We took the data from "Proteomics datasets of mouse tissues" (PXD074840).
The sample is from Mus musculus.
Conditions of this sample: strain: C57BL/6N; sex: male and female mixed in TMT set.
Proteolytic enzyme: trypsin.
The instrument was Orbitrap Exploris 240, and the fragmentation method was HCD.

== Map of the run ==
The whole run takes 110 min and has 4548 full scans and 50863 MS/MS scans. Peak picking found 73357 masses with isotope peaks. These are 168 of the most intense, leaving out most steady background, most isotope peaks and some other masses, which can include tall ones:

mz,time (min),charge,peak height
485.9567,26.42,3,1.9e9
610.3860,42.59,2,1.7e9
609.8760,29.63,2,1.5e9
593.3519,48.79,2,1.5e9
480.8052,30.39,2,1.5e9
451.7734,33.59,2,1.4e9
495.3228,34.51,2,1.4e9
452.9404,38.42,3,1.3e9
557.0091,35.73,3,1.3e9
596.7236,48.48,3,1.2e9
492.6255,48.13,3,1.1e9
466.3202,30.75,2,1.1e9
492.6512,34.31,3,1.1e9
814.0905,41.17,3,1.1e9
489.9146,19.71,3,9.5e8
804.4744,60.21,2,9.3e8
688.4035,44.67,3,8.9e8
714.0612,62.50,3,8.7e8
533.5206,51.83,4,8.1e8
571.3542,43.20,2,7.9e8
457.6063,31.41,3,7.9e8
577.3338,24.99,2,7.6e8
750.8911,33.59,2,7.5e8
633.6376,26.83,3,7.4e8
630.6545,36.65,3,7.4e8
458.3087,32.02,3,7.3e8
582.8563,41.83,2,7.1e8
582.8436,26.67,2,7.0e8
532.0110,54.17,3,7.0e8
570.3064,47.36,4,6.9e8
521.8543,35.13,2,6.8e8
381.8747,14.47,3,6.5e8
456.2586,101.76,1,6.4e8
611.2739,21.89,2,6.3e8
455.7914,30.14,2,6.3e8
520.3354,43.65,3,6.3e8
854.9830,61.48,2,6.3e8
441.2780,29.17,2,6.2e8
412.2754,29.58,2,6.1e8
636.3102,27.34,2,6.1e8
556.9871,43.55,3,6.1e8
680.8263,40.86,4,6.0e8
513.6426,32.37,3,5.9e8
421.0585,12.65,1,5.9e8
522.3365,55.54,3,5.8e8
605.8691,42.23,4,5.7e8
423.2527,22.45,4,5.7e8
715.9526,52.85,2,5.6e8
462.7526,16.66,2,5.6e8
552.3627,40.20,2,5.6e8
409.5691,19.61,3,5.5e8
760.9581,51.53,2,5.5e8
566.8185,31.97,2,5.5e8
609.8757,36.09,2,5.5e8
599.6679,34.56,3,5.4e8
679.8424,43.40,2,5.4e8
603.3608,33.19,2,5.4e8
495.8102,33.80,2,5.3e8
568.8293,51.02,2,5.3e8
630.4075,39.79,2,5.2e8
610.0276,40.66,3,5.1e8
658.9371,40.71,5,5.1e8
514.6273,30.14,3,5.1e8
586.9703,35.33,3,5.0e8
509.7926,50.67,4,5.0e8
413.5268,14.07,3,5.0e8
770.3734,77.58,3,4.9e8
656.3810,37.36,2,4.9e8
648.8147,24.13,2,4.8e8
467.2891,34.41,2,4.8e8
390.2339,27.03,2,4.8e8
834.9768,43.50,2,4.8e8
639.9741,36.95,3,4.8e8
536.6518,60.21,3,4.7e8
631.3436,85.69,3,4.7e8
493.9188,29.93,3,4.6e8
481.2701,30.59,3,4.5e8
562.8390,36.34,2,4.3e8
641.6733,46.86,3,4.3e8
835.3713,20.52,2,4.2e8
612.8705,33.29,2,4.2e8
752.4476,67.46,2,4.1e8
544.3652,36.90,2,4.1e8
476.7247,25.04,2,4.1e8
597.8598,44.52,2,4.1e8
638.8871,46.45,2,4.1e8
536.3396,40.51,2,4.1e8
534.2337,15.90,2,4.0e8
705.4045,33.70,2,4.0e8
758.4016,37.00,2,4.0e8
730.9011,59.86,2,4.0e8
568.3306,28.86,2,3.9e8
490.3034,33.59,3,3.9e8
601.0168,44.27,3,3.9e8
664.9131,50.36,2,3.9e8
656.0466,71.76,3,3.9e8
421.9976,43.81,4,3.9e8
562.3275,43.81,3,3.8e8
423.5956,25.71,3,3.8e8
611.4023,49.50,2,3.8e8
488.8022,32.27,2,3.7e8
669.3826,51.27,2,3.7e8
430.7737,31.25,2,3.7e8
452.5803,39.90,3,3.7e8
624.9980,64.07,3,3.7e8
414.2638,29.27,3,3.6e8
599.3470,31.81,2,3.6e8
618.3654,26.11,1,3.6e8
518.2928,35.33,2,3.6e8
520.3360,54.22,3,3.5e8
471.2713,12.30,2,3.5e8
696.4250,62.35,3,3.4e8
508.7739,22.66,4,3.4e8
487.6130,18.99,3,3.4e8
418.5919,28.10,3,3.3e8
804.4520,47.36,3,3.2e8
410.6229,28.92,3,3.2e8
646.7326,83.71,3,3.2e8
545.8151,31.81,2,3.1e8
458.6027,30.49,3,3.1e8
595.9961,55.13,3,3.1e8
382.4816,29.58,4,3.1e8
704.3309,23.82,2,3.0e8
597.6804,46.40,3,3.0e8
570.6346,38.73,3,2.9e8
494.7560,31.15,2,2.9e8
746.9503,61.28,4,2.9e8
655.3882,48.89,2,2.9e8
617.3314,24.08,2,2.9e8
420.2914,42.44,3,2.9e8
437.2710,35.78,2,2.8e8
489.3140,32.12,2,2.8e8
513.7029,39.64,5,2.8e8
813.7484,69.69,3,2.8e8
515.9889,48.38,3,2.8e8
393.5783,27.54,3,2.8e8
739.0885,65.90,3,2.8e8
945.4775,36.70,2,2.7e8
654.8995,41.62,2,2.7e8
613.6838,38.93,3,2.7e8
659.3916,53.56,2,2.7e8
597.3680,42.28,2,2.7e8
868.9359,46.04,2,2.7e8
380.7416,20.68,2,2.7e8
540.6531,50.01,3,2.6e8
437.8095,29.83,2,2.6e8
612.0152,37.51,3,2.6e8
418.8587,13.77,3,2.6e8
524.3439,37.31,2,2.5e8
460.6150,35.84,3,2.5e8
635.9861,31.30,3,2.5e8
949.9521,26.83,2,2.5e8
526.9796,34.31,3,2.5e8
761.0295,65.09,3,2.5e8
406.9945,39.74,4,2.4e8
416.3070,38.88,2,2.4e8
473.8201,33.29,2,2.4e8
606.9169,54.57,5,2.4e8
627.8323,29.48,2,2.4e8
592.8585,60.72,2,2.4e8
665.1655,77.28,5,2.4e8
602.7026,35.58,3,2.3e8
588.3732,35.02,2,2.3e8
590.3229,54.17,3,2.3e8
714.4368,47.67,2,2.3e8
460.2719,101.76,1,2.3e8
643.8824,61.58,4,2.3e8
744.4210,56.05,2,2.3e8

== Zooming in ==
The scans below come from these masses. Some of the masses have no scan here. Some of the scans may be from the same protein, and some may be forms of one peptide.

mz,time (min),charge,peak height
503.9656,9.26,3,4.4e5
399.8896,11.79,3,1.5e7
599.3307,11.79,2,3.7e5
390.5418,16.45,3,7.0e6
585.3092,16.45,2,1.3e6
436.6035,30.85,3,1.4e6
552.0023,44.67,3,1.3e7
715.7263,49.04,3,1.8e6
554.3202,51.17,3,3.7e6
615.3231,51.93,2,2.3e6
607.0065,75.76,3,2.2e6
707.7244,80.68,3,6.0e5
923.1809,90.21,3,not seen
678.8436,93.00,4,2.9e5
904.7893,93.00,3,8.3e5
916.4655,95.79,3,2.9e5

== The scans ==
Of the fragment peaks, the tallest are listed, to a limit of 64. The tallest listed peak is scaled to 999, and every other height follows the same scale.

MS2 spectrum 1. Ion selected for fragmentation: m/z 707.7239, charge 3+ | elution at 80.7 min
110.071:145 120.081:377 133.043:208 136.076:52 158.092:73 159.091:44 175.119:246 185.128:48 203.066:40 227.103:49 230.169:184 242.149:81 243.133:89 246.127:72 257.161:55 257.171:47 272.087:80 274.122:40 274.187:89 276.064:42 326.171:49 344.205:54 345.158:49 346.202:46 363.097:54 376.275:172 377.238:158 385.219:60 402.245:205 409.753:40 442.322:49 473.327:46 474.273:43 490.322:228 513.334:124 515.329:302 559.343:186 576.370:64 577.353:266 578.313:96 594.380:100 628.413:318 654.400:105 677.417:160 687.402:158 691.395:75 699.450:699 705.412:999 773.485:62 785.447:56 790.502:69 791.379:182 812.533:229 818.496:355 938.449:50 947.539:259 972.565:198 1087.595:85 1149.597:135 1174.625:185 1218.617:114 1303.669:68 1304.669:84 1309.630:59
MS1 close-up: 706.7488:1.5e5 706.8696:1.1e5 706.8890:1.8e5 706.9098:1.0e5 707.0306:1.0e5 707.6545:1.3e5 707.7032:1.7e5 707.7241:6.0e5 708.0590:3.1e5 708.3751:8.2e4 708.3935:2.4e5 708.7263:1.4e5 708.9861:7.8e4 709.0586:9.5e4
Call: [TMT6plex]-FLSQIESDC[Carbamidomethyl]LALLQVR
Reliability: 99%
Source protein: Hexokinase-2 (Hk2, O08528)
Fragment annotation: 175.12 is y1, 274.19 is y2, 402.25 is y3, 515.33 is y4, 628.41 is y5, 699.45 is y6, 812.53 is y7, 972.57 is y8, 1087.60 is y9, 1174.63 is y10, 1303.67 is y11, 377.24 is b1, 490.32 is b2, 577.35 is b3, 705.41 is b4, 818.50 is b5, 947.54 is b6, 1149.60 is b8, 1309.63 is b9, 158.09 is y1-NH3, 257.16 is y2-NH3, 385.22 is y3-NH3, 559.34 is b3-H2O, 687.40 is b4-H2O, 677.42 is a4, 790.50 is a5, 185.13 is int(LA), 203.07 is int(SD), 242.15 is int(QI), 243.13 is int(IE), 246.13 is int(C[Carbamidomethyl]L-CO), 274.12 is int(C[Carbamidomethyl]L), 276.06 is int(DC[Carbamidomethyl]), 345.16 is int(C[Carbamidomethyl]LA), 363.10 is int(SDC[Carbamidomethyl]), 120.08 is F immonium, 133.04 is C(cam) immonium, 230.17 is intact tag, 1304.67 is y11 iso1

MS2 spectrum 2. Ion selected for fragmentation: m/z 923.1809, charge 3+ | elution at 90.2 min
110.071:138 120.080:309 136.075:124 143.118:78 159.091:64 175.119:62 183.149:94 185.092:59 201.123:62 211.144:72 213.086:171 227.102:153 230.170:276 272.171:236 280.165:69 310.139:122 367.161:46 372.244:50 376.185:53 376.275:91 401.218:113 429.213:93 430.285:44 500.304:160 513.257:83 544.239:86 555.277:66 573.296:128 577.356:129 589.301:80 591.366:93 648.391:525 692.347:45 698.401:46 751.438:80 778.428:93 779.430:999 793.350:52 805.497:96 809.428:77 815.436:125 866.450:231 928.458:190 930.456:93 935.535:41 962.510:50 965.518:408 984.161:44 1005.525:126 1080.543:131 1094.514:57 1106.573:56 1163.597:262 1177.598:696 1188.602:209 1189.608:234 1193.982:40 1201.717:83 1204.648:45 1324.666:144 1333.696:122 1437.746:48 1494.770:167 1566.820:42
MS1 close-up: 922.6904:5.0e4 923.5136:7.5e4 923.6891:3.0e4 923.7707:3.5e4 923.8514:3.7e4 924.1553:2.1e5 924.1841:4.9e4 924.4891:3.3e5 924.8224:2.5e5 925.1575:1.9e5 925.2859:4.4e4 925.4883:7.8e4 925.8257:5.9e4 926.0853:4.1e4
Call: [TMT6plex]-AAQPTDDPLSLLDPLWTLNK[TMT6plex]T
Reliability: 90%
Source protein: Tyrosine-protein phosphatase non-receptor type 23 (Ptpn23, Q6PB44)
Fragment annotation: 591.37 is y3, 805.50 is y5, 1201.72 is y8, 372.24 is b2, 500.30 is b3, 698.40 is b5, 928.46 is b7, 1566.82 is b13, 159.09 is W immonium, 230.17 is intact tag
Likely interfering peptide: [TMT6plex]-SLFAMPETGIGLFPDVGGGYFLPR, charge 3, m/z 924.16; its peaks: 175.12 is y1, 272.17 is y2, 430.29 is b2, 577.36 is b3, 648.39 is b4, 779.43 is b5, 809.43 is y7, 866.45 is y8, 965.52 is y9, 1005.53 is b7, 1080.54 is y10, 1106.57 is b8, 1163.60 is b9, 1177.60 is y11, 1324.67 is y12, 1333.70 is b11, 1437.75 is y13, 1494.77 is y14

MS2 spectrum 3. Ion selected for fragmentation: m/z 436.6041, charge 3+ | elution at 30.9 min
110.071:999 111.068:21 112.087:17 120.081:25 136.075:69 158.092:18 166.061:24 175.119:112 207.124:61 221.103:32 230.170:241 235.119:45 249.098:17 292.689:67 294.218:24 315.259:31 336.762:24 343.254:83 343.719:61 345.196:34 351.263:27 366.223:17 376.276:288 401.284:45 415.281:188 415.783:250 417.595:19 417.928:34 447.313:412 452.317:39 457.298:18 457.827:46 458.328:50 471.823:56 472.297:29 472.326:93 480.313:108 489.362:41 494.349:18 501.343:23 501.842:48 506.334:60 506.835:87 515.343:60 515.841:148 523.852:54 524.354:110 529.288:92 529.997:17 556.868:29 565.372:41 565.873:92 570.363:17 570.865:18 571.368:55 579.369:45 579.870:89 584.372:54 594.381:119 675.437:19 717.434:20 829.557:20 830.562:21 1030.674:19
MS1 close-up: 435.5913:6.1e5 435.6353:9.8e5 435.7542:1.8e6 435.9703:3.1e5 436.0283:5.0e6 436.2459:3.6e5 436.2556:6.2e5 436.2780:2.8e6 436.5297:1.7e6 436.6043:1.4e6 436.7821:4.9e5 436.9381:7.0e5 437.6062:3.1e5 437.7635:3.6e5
Call: [TMT6plex]-LHPHFAK[TMT6plex]
Reliability: 99%
Source protein: Hexokinase-2 (Hk2, O08528)
Fragment annotation: 376.28 is y1, 447.31 is y2, 594.38 is y3, 366.22 is y4²⁺, 343.25 is b1, 480.31 is b2, 315.26 is a1, 452.32 is a2, 207.12 is int(HP-CO), 235.12 is int(HP), 110.07 is H immonium, 120.08 is F immonium, 230.17 is intact tag

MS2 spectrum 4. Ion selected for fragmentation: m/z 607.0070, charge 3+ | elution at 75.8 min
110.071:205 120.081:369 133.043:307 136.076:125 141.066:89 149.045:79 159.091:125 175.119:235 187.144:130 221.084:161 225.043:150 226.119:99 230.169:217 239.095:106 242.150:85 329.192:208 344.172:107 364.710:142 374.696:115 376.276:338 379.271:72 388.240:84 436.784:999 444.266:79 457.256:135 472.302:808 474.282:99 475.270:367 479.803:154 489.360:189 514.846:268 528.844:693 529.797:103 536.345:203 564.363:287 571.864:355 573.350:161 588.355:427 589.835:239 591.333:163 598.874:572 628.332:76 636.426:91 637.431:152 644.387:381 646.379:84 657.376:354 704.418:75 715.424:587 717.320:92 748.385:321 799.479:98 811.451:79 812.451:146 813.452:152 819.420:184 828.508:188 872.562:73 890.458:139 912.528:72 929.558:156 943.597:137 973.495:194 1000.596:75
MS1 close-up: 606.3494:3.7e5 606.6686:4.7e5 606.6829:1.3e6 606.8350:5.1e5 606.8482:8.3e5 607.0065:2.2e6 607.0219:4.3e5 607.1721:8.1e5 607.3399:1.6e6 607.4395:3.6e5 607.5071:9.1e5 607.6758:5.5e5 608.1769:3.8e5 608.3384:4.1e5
Call: [TMT6plex]-SASLC[Carbamidomethyl]AATLAAVLWR
Reliability: 99%
Source protein: Hexokinase-2 (Hk2, O08528)
Fragment annotation: 175.12 is y1, 474.28 is y3, 573.35 is y4, 644.39 is y5, 715.42 is y6, 828.51 is y7, 929.56 is y8, 1000.60 is y9, 388.24 is b2, 475.27 is b3, 588.36 is b4, 748.39 is b5, 819.42 is b6, 890.46 is b7, 344.17 is y2-NH3, 912.53 is y8-NH3, 457.26 is b3-H2O, 973.50 is b8-H2O, 242.15 is int(AAV), 133.04 is C(cam) immonium, 159.09 is W immonium, 230.17 is intact tag

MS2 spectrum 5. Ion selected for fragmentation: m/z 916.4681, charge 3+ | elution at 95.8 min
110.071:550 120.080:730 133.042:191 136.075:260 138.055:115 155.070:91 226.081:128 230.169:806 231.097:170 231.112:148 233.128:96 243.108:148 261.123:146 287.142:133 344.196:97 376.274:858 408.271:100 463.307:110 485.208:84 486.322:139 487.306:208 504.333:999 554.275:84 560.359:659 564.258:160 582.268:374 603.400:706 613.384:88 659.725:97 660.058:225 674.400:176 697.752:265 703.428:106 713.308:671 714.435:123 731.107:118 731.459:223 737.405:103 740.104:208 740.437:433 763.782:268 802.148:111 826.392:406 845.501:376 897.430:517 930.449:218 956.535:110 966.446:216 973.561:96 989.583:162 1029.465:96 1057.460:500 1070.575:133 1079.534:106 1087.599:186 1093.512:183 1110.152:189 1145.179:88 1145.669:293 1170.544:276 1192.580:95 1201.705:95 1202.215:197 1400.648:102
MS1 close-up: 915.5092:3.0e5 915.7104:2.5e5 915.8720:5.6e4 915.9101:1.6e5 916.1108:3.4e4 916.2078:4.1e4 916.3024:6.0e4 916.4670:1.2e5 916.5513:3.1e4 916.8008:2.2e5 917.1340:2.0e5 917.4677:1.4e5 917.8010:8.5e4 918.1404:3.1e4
Call: [Acetyl]-MIASHMIAC[Carbamidomethyl]LFTELNQNQVQK[TMT6plex]
Reliability: 99%
Source protein: Hexokinase-2 (Hk2, O08528)
Fragment annotation: 376.27 is y1, 504.33 is y2, 603.40 is y3, 731.46 is y4, 845.50 is y5, 973.56 is y6, 1087.60 is y7, 287.14 is b2, 582.27 is b5, 713.31 is b6, 826.39 is b7, 897.43 is b8, 1057.46 is b9, 1170.54 is b10, 486.32 is y2-H2O, 487.31 is y2-NH3, 714.44 is y4-NH3, 956.54 is y6-NH3, 1070.58 is y7-NH3, 564.26 is b5-H2O, 1400.65 is b12-H2O, 554.28 is a5, 1029.47 is a9, 231.10 is int(TE), 243.11 is int(NQ), 485.21 is int(NQNQ), 110.07 is H immonium, 120.08 is F immonium, 133.04 is C(cam) immonium, 230.17 is intact tag

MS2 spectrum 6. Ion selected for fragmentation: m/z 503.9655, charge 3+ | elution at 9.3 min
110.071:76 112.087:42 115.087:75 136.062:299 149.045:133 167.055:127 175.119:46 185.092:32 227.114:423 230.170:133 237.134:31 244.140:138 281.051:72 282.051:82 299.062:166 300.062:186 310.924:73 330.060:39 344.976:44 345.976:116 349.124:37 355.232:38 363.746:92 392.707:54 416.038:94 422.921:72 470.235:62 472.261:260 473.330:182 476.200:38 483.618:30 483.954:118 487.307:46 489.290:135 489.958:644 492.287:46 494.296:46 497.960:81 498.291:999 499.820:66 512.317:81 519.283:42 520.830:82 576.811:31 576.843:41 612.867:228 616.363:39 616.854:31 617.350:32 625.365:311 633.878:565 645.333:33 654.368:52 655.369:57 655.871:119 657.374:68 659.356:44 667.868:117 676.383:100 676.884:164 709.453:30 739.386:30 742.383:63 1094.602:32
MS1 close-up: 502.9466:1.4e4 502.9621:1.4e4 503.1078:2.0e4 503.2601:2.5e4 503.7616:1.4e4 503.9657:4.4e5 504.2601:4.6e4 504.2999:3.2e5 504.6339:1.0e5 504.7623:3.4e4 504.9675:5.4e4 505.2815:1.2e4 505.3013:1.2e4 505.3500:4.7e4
Call: SRPETGRPRPK[TMT6plex]
Reliability: 45%
Alternative assignments: none of these (55%)
Source protein: Small ribosomal subunit protein eS10 (Rps10, P63325), if the peptide is right
Fragment annotation: 473.33 is y2, 363.75 is y4²⁺, 520.83 is y7²⁺, 633.88 is y9²⁺, 422.92 is y9³⁺, 244.14 is b2, 470.24 is b4, 392.71 is b7²⁺, 519.28 is b9²⁺, 709.45 is y4-NH3, 355.23 is y4-NH3²⁺, 512.32 is y7-NH3²⁺, 576.84 is y8-NH3²⁺, 625.37 is y9-NH3²⁺, 227.11 is b2-NH3, 497.96 is prec-H2O³⁺, 498.29 is prec-NH3³⁺, 112.09 is R-NH3 immonium, 230.17 is intact tag

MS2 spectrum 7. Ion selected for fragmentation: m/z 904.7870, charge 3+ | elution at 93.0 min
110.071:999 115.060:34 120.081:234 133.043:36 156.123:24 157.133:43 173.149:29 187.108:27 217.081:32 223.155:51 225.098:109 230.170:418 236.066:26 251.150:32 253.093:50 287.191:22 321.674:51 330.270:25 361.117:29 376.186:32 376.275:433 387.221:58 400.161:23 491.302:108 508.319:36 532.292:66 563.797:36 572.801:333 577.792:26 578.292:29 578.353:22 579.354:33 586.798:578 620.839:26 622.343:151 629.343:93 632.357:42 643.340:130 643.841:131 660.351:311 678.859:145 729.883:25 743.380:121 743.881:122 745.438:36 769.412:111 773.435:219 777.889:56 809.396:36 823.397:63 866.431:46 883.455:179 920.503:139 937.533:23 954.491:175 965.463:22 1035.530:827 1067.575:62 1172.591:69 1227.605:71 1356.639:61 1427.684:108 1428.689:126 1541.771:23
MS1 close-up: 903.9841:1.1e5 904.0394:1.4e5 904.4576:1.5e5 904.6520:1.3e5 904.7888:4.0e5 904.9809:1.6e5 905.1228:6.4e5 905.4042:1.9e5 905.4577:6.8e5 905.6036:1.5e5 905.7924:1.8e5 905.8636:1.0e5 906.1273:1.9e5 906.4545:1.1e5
Call: [TMT6plex]-GSGTQLFDHIAEC[Carbamidomethyl]LANFMDK[TMT6plex]
Reliability: 99%
Source protein: Hexokinase-2 (Hk2, O08528)
Fragment annotation: 376.28 is y1, 491.30 is y2, 622.34 is y3, 769.41 is y4, 883.46 is y5, 954.49 is y6, 1067.58 is y7, 1227.61 is y8, 1356.64 is y9, 1427.68 is y10, 809.40 is y19³⁺, 287.19 is b1, 532.29 is b4, 660.35 is b5, 773.44 is b6, 920.50 is b7, 1035.53 is b8, 1172.59 is b9, 586.80 is b9²⁺, 643.34 is b10²⁺, 678.86 is b11²⁺, 743.38 is b12²⁺, 823.40 is b13²⁺, 866.43 is y5-NH3, 577.79 is b9-H2O²⁺, 632.36 is a5, 745.44 is a6, 223.16 is int(HI-CO), 225.10 is int(DH-CO), 251.15 is int(HI), 253.09 is int(DH), 361.12 is int(AEC[Carbamidomethyl]), 376.19 is int(LFD), 400.16 is int(FDH), 110.07 is H immonium, 120.08 is F immonium, 133.04 is C(cam) immonium, 230.17 is intact tag, 578.29 is b9-H2O²⁺ iso1, 643.84 is b10²⁺ iso1, 743.88 is b12²⁺ iso1, 1428.69 is y10 iso1

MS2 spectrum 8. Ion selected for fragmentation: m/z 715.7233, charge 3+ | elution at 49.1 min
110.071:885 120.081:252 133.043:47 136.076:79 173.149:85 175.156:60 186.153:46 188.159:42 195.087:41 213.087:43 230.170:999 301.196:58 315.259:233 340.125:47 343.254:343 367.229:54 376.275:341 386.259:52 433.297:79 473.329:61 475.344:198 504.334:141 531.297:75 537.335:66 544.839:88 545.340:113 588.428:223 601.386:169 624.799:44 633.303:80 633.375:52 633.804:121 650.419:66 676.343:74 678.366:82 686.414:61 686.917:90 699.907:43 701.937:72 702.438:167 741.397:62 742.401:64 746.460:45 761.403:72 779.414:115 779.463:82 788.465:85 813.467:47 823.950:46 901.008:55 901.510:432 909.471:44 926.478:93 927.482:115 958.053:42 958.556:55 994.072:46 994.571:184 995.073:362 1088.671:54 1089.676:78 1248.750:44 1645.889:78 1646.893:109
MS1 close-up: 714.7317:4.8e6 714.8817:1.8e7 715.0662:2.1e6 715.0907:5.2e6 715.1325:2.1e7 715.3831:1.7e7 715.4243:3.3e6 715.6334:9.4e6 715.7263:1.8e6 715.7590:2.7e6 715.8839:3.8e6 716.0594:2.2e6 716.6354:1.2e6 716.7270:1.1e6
Call: [TMT6plex]-HLGLESTC[Carbamidomethyl]DDSIIVK[TMT6plex]
Reliability: 99%
Source protein: Hexokinase-2 (Hk2, O08528)
Fragment annotation: 376.28 is y1, 475.34 is y2, 588.43 is y3, 367.23 is b1, 537.34 is b3, 650.42 is b4, 779.46 is b5, 386.26 is y5-NH3²⁺, 110.07 is H immonium, 133.04 is C(cam) immonium, 230.17 is intact tag

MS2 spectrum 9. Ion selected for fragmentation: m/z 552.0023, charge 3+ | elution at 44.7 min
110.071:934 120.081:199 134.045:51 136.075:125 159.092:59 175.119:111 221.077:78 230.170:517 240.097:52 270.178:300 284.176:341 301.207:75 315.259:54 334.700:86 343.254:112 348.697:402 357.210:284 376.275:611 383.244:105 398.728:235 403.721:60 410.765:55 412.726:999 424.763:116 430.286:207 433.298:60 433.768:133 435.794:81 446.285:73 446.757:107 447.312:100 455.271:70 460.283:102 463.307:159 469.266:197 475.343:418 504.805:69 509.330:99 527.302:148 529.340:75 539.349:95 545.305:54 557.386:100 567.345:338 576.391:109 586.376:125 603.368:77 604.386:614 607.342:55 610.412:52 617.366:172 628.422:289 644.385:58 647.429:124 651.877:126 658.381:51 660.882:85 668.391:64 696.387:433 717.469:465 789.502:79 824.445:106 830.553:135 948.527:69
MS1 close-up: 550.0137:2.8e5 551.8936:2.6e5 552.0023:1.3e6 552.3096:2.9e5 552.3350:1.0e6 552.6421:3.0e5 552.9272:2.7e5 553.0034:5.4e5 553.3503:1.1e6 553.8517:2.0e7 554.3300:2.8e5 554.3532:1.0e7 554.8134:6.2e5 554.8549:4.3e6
Call: [TMT6plex]-LSHEQLLEVK[TMT6plex]
Reliability: 99%
Source protein: Hexokinase-2 (Hk2, O08528)
Fragment annotation: 376.28 is y1, 475.34 is y2, 604.39 is y3, 717.47 is y4, 830.55 is y5, 343.25 is b1, 430.29 is b2, 567.35 is b3, 284.18 is b3²⁺, 696.39 is b4, 348.70 is b4²⁺, 824.45 is b5, 412.73 is b5²⁺, 469.27 is b6²⁺, 586.38 is y3-H2O, 403.72 is b5-H2O²⁺, 315.26 is a1, 539.35 is a3, 668.39 is a4, 110.07 is H immonium, 230.17 is intact tag

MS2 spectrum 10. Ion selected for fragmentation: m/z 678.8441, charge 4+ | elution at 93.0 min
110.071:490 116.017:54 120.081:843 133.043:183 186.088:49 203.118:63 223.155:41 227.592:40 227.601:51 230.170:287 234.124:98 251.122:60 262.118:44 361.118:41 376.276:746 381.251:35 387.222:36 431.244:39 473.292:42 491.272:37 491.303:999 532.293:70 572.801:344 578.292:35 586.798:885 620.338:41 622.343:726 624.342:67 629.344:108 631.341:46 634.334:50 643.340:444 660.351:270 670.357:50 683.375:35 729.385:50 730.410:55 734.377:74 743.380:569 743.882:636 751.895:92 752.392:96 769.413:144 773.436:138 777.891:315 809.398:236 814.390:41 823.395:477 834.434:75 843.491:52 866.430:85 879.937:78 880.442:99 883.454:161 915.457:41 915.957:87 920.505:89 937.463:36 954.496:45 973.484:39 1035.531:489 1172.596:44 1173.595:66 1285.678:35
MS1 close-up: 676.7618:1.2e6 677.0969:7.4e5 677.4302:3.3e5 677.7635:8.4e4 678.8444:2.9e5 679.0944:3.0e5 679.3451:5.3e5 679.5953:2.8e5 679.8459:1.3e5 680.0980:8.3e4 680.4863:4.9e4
The same neutral mass as scan 7, at another charge and at about the same time. Shared peaks include that scan's b13²⁺, y1, y2, y3, y4, y5, y6 and y19³⁺.
Call: [TMT6plex]-GSGTQLFDHIAEC[Carbamidomethyl]LANFMDK[TMT6plex]
Reliability: 99%
Source protein: Hexokinase-2 (Hk2, O08528)
Fragment annotation: 376.28 is y1, 491.30 is y2, 622.34 is y3, 769.41 is y4, 883.45 is y5, 954.50 is y6, 809.40 is y19³⁺, 431.24 is b3, 532.29 is b4, 660.35 is b5, 773.44 is b6, 920.51 is b7, 1035.53 is b8, 1172.60 is b9, 586.80 is b9²⁺, 1285.68 is b10, 643.34 is b10²⁺, 743.38 is b12²⁺, 823.40 is b13²⁺, 879.94 is b14²⁺, 915.46 is b15²⁺, 473.29 is y2-H2O, 752.39 is y4-NH3, 866.43 is y5-NH3, 937.46 is y6-NH3, 634.33 is b10-H2O²⁺, 734.38 is b12-H2O²⁺, 814.39 is b13-H2O²⁺, 186.09 is int(AN), 234.12 is int(NF-CO), 262.12 is int(NF), 361.12 is int(AEC[Carbamidomethyl]), 110.07 is H immonium, 120.08 is F immonium, 133.04 is C(cam) immonium, 230.17 is intact tag, 743.88 is b12²⁺ iso1, 880.44 is b14²⁺ iso1, 915.96 is b15²⁺ iso1

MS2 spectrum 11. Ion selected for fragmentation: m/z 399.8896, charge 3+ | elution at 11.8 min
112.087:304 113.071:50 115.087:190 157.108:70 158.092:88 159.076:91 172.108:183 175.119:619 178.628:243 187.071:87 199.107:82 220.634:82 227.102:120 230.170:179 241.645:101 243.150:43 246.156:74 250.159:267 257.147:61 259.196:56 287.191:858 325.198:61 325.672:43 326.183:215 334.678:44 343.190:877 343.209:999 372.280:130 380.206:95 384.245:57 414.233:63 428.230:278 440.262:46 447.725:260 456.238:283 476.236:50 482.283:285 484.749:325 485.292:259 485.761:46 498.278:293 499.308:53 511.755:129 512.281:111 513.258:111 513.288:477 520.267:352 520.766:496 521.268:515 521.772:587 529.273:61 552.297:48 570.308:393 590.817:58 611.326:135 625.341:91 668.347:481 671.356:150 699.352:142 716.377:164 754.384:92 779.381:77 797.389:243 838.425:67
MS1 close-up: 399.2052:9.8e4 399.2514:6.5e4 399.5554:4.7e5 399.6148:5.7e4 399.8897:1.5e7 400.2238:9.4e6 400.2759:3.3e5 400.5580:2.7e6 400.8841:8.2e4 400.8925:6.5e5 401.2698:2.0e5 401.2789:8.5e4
Call: [TMT6plex]-GPEGERPAR
Reliability: 99%
Source protein: Small ribosomal subunit protein eS10 (Rps10, P63325)
Fragment annotation: 175.12 is y1, 246.16 is y2, 343.21 is y3, 172.11 is y3²⁺, 499.31 is y4, 250.16 is y4²⁺, 343.19 is y6²⁺, 456.24 is y8²⁺, 287.19 is b1, 384.25 is b2, 513.29 is b3, 570.31 is b4, 699.35 is b5, 428.23 is b6²⁺, 157.11 is y1-H2O, 158.09 is y1-NH3, 325.20 is y3-H2O, 326.18 is y3-NH3, 482.28 is y4-NH3, 241.65 is y4-NH3²⁺, 611.33 is y5-NH3, 668.35 is y6-NH3, 334.68 is y6-NH3²⁺, 797.39 is y7-NH3, 447.73 is y8-NH3²⁺, 552.30 is b4-H2O, 838.43 is b6-NH3, 259.20 is a1, 485.29 is a3, 671.36 is a5, 159.08 is int(EG-CO), 187.07 is int(EG), 199.11 is int(PE-CO), 227.10 is int(PE), 112.09 is R-NH3 immonium, 230.17 is intact tag

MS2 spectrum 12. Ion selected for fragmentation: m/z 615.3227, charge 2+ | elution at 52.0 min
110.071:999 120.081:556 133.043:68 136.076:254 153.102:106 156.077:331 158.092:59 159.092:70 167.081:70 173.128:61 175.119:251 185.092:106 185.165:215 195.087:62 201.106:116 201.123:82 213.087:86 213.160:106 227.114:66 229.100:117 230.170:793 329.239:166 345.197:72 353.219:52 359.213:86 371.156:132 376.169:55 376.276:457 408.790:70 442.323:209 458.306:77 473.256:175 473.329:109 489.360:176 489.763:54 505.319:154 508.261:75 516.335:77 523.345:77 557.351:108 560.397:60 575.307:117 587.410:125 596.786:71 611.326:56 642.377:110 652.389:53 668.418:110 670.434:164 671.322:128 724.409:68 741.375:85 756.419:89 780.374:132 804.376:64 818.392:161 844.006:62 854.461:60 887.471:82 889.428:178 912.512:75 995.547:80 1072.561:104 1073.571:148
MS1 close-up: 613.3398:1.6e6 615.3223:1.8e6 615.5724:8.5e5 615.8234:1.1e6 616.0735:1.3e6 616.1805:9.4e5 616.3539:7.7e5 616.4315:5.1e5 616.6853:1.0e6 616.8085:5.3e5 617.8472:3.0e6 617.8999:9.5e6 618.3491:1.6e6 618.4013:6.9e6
Call: no confident match

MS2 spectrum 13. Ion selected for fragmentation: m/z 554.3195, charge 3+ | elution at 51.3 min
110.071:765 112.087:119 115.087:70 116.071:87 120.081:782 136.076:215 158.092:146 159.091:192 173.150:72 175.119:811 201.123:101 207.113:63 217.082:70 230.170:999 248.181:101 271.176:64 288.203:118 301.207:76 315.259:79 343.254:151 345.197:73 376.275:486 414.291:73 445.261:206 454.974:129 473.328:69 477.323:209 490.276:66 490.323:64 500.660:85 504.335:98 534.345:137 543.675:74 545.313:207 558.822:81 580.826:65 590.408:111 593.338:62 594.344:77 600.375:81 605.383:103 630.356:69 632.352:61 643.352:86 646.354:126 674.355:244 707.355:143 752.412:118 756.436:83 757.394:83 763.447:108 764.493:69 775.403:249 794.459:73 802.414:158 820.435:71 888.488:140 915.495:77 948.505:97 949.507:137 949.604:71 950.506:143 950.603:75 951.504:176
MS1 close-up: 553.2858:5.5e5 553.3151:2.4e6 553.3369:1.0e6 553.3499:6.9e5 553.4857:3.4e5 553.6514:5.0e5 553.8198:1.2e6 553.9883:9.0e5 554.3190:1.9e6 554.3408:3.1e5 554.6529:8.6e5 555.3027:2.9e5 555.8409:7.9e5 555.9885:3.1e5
Call: [TMT6plex]-LSDETLLEISRR
Reliability: 99%
Source protein: Hexokinase-2 (Hk2, O08528)
Fragment annotation: 175.12 is y1, 558.82 is y9²⁺, 343.25 is b1, 545.31 is b3, 674.36 is b4, 775.40 is b5, 888.49 is b6, 158.09 is y1-NH3, 643.35 is y5-NH3, 756.44 is y6-NH3, 757.39 is b5-H2O, 315.26 is a1, 112.09 is R-NH3 immonium, 230.17 is intact tag

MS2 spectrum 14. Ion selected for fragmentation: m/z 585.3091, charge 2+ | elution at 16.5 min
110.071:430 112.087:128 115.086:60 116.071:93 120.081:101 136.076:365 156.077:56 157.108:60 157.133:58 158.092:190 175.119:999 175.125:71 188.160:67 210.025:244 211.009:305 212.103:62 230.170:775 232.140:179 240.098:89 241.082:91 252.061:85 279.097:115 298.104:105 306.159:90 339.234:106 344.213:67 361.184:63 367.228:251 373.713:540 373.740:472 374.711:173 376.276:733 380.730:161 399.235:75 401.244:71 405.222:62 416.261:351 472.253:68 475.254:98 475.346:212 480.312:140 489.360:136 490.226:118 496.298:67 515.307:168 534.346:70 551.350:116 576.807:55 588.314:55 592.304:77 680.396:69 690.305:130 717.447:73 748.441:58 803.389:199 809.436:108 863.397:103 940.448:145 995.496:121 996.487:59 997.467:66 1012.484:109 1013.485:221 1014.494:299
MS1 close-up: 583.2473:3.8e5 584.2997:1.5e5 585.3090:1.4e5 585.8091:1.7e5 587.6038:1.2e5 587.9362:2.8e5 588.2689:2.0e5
Call: [TMT6plex]-HIAEEADR
Reliability: 99%
Source protein: Tropomyosin 3, related sequence 7 (Tpm3-rs7, D3Z2H9)
Fragment annotation: 175.12 is y1, 361.18 is y3, 490.23 is y4, 690.31 is y6, 803.39 is y7, 367.23 is b1, 480.31 is b2, 551.35 is b3, 680.40 is b4, 809.44 is b5, 405.22 is b5²⁺, 995.50 is b7, 157.11 is y1-H2O, 158.09 is y1-NH3, 339.23 is a1, 110.07 is H immonium, 112.09 is R-NH3 immonium, 230.17 is intact tag

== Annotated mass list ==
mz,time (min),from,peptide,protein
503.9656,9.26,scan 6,SRPETGRPRPK[TMT6plex] (only a guess),"Rps10, if the peptide is right"
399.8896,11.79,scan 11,[TMT6plex]-GPEGERPAR,Rps10
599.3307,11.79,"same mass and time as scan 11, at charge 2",[TMT6plex]-GPEGERPAR,Rps10
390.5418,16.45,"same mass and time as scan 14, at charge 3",[TMT6plex]-HIAEEADR,Tpm3-rs7
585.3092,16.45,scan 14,[TMT6plex]-HIAEEADR,Tpm3-rs7
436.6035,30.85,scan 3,[TMT6plex]-LHPHFAK[TMT6plex],Hk2
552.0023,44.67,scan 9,[TMT6plex]-LSHEQLLEVK[TMT6plex],Hk2
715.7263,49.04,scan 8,[TMT6plex]-HLGLESTC[Carbamidomethyl]DDSIIVK[TMT6plex],Hk2
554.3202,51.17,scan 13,[TMT6plex]-LSDETLLEISRR,Hk2
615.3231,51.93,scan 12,unknown,-
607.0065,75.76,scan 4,[TMT6plex]-SASLC[Carbamidomethyl]AATLAAVLWR,Hk2
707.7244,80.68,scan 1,[TMT6plex]-FLSQIESDC[Carbamidomethyl]LALLQVR,Hk2
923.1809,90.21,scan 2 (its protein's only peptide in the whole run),[TMT6plex]-AAQPTDDPLSLLDPLWTLNK[TMT6plex]T,Ptpn23 (rests on one peptide)
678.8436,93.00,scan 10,[TMT6plex]-GSGTQLFDHIAEC[Carbamidomethyl]LANFMDK[TMT6plex],Hk2
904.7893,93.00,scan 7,[TMT6plex]-GSGTQLFDHIAEC[Carbamidomethyl]LANFMDK[TMT6plex],Hk2
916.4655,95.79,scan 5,[Acetyl]-MIASHMIAC[Carbamidomethyl]LFTELNQNQVQK[TMT6plex],Hk2

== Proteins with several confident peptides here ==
- Scans 1, 3, 4, 5, 7, 8, 9, 10 and 13: 8 peptides of Hexokinase-2 (Hk2, O08528). These scans cover residues 1-21, 31-42, 121-140, 382-396, 479-488, 786-801, 806-820 and 867-873 of its 917 residues.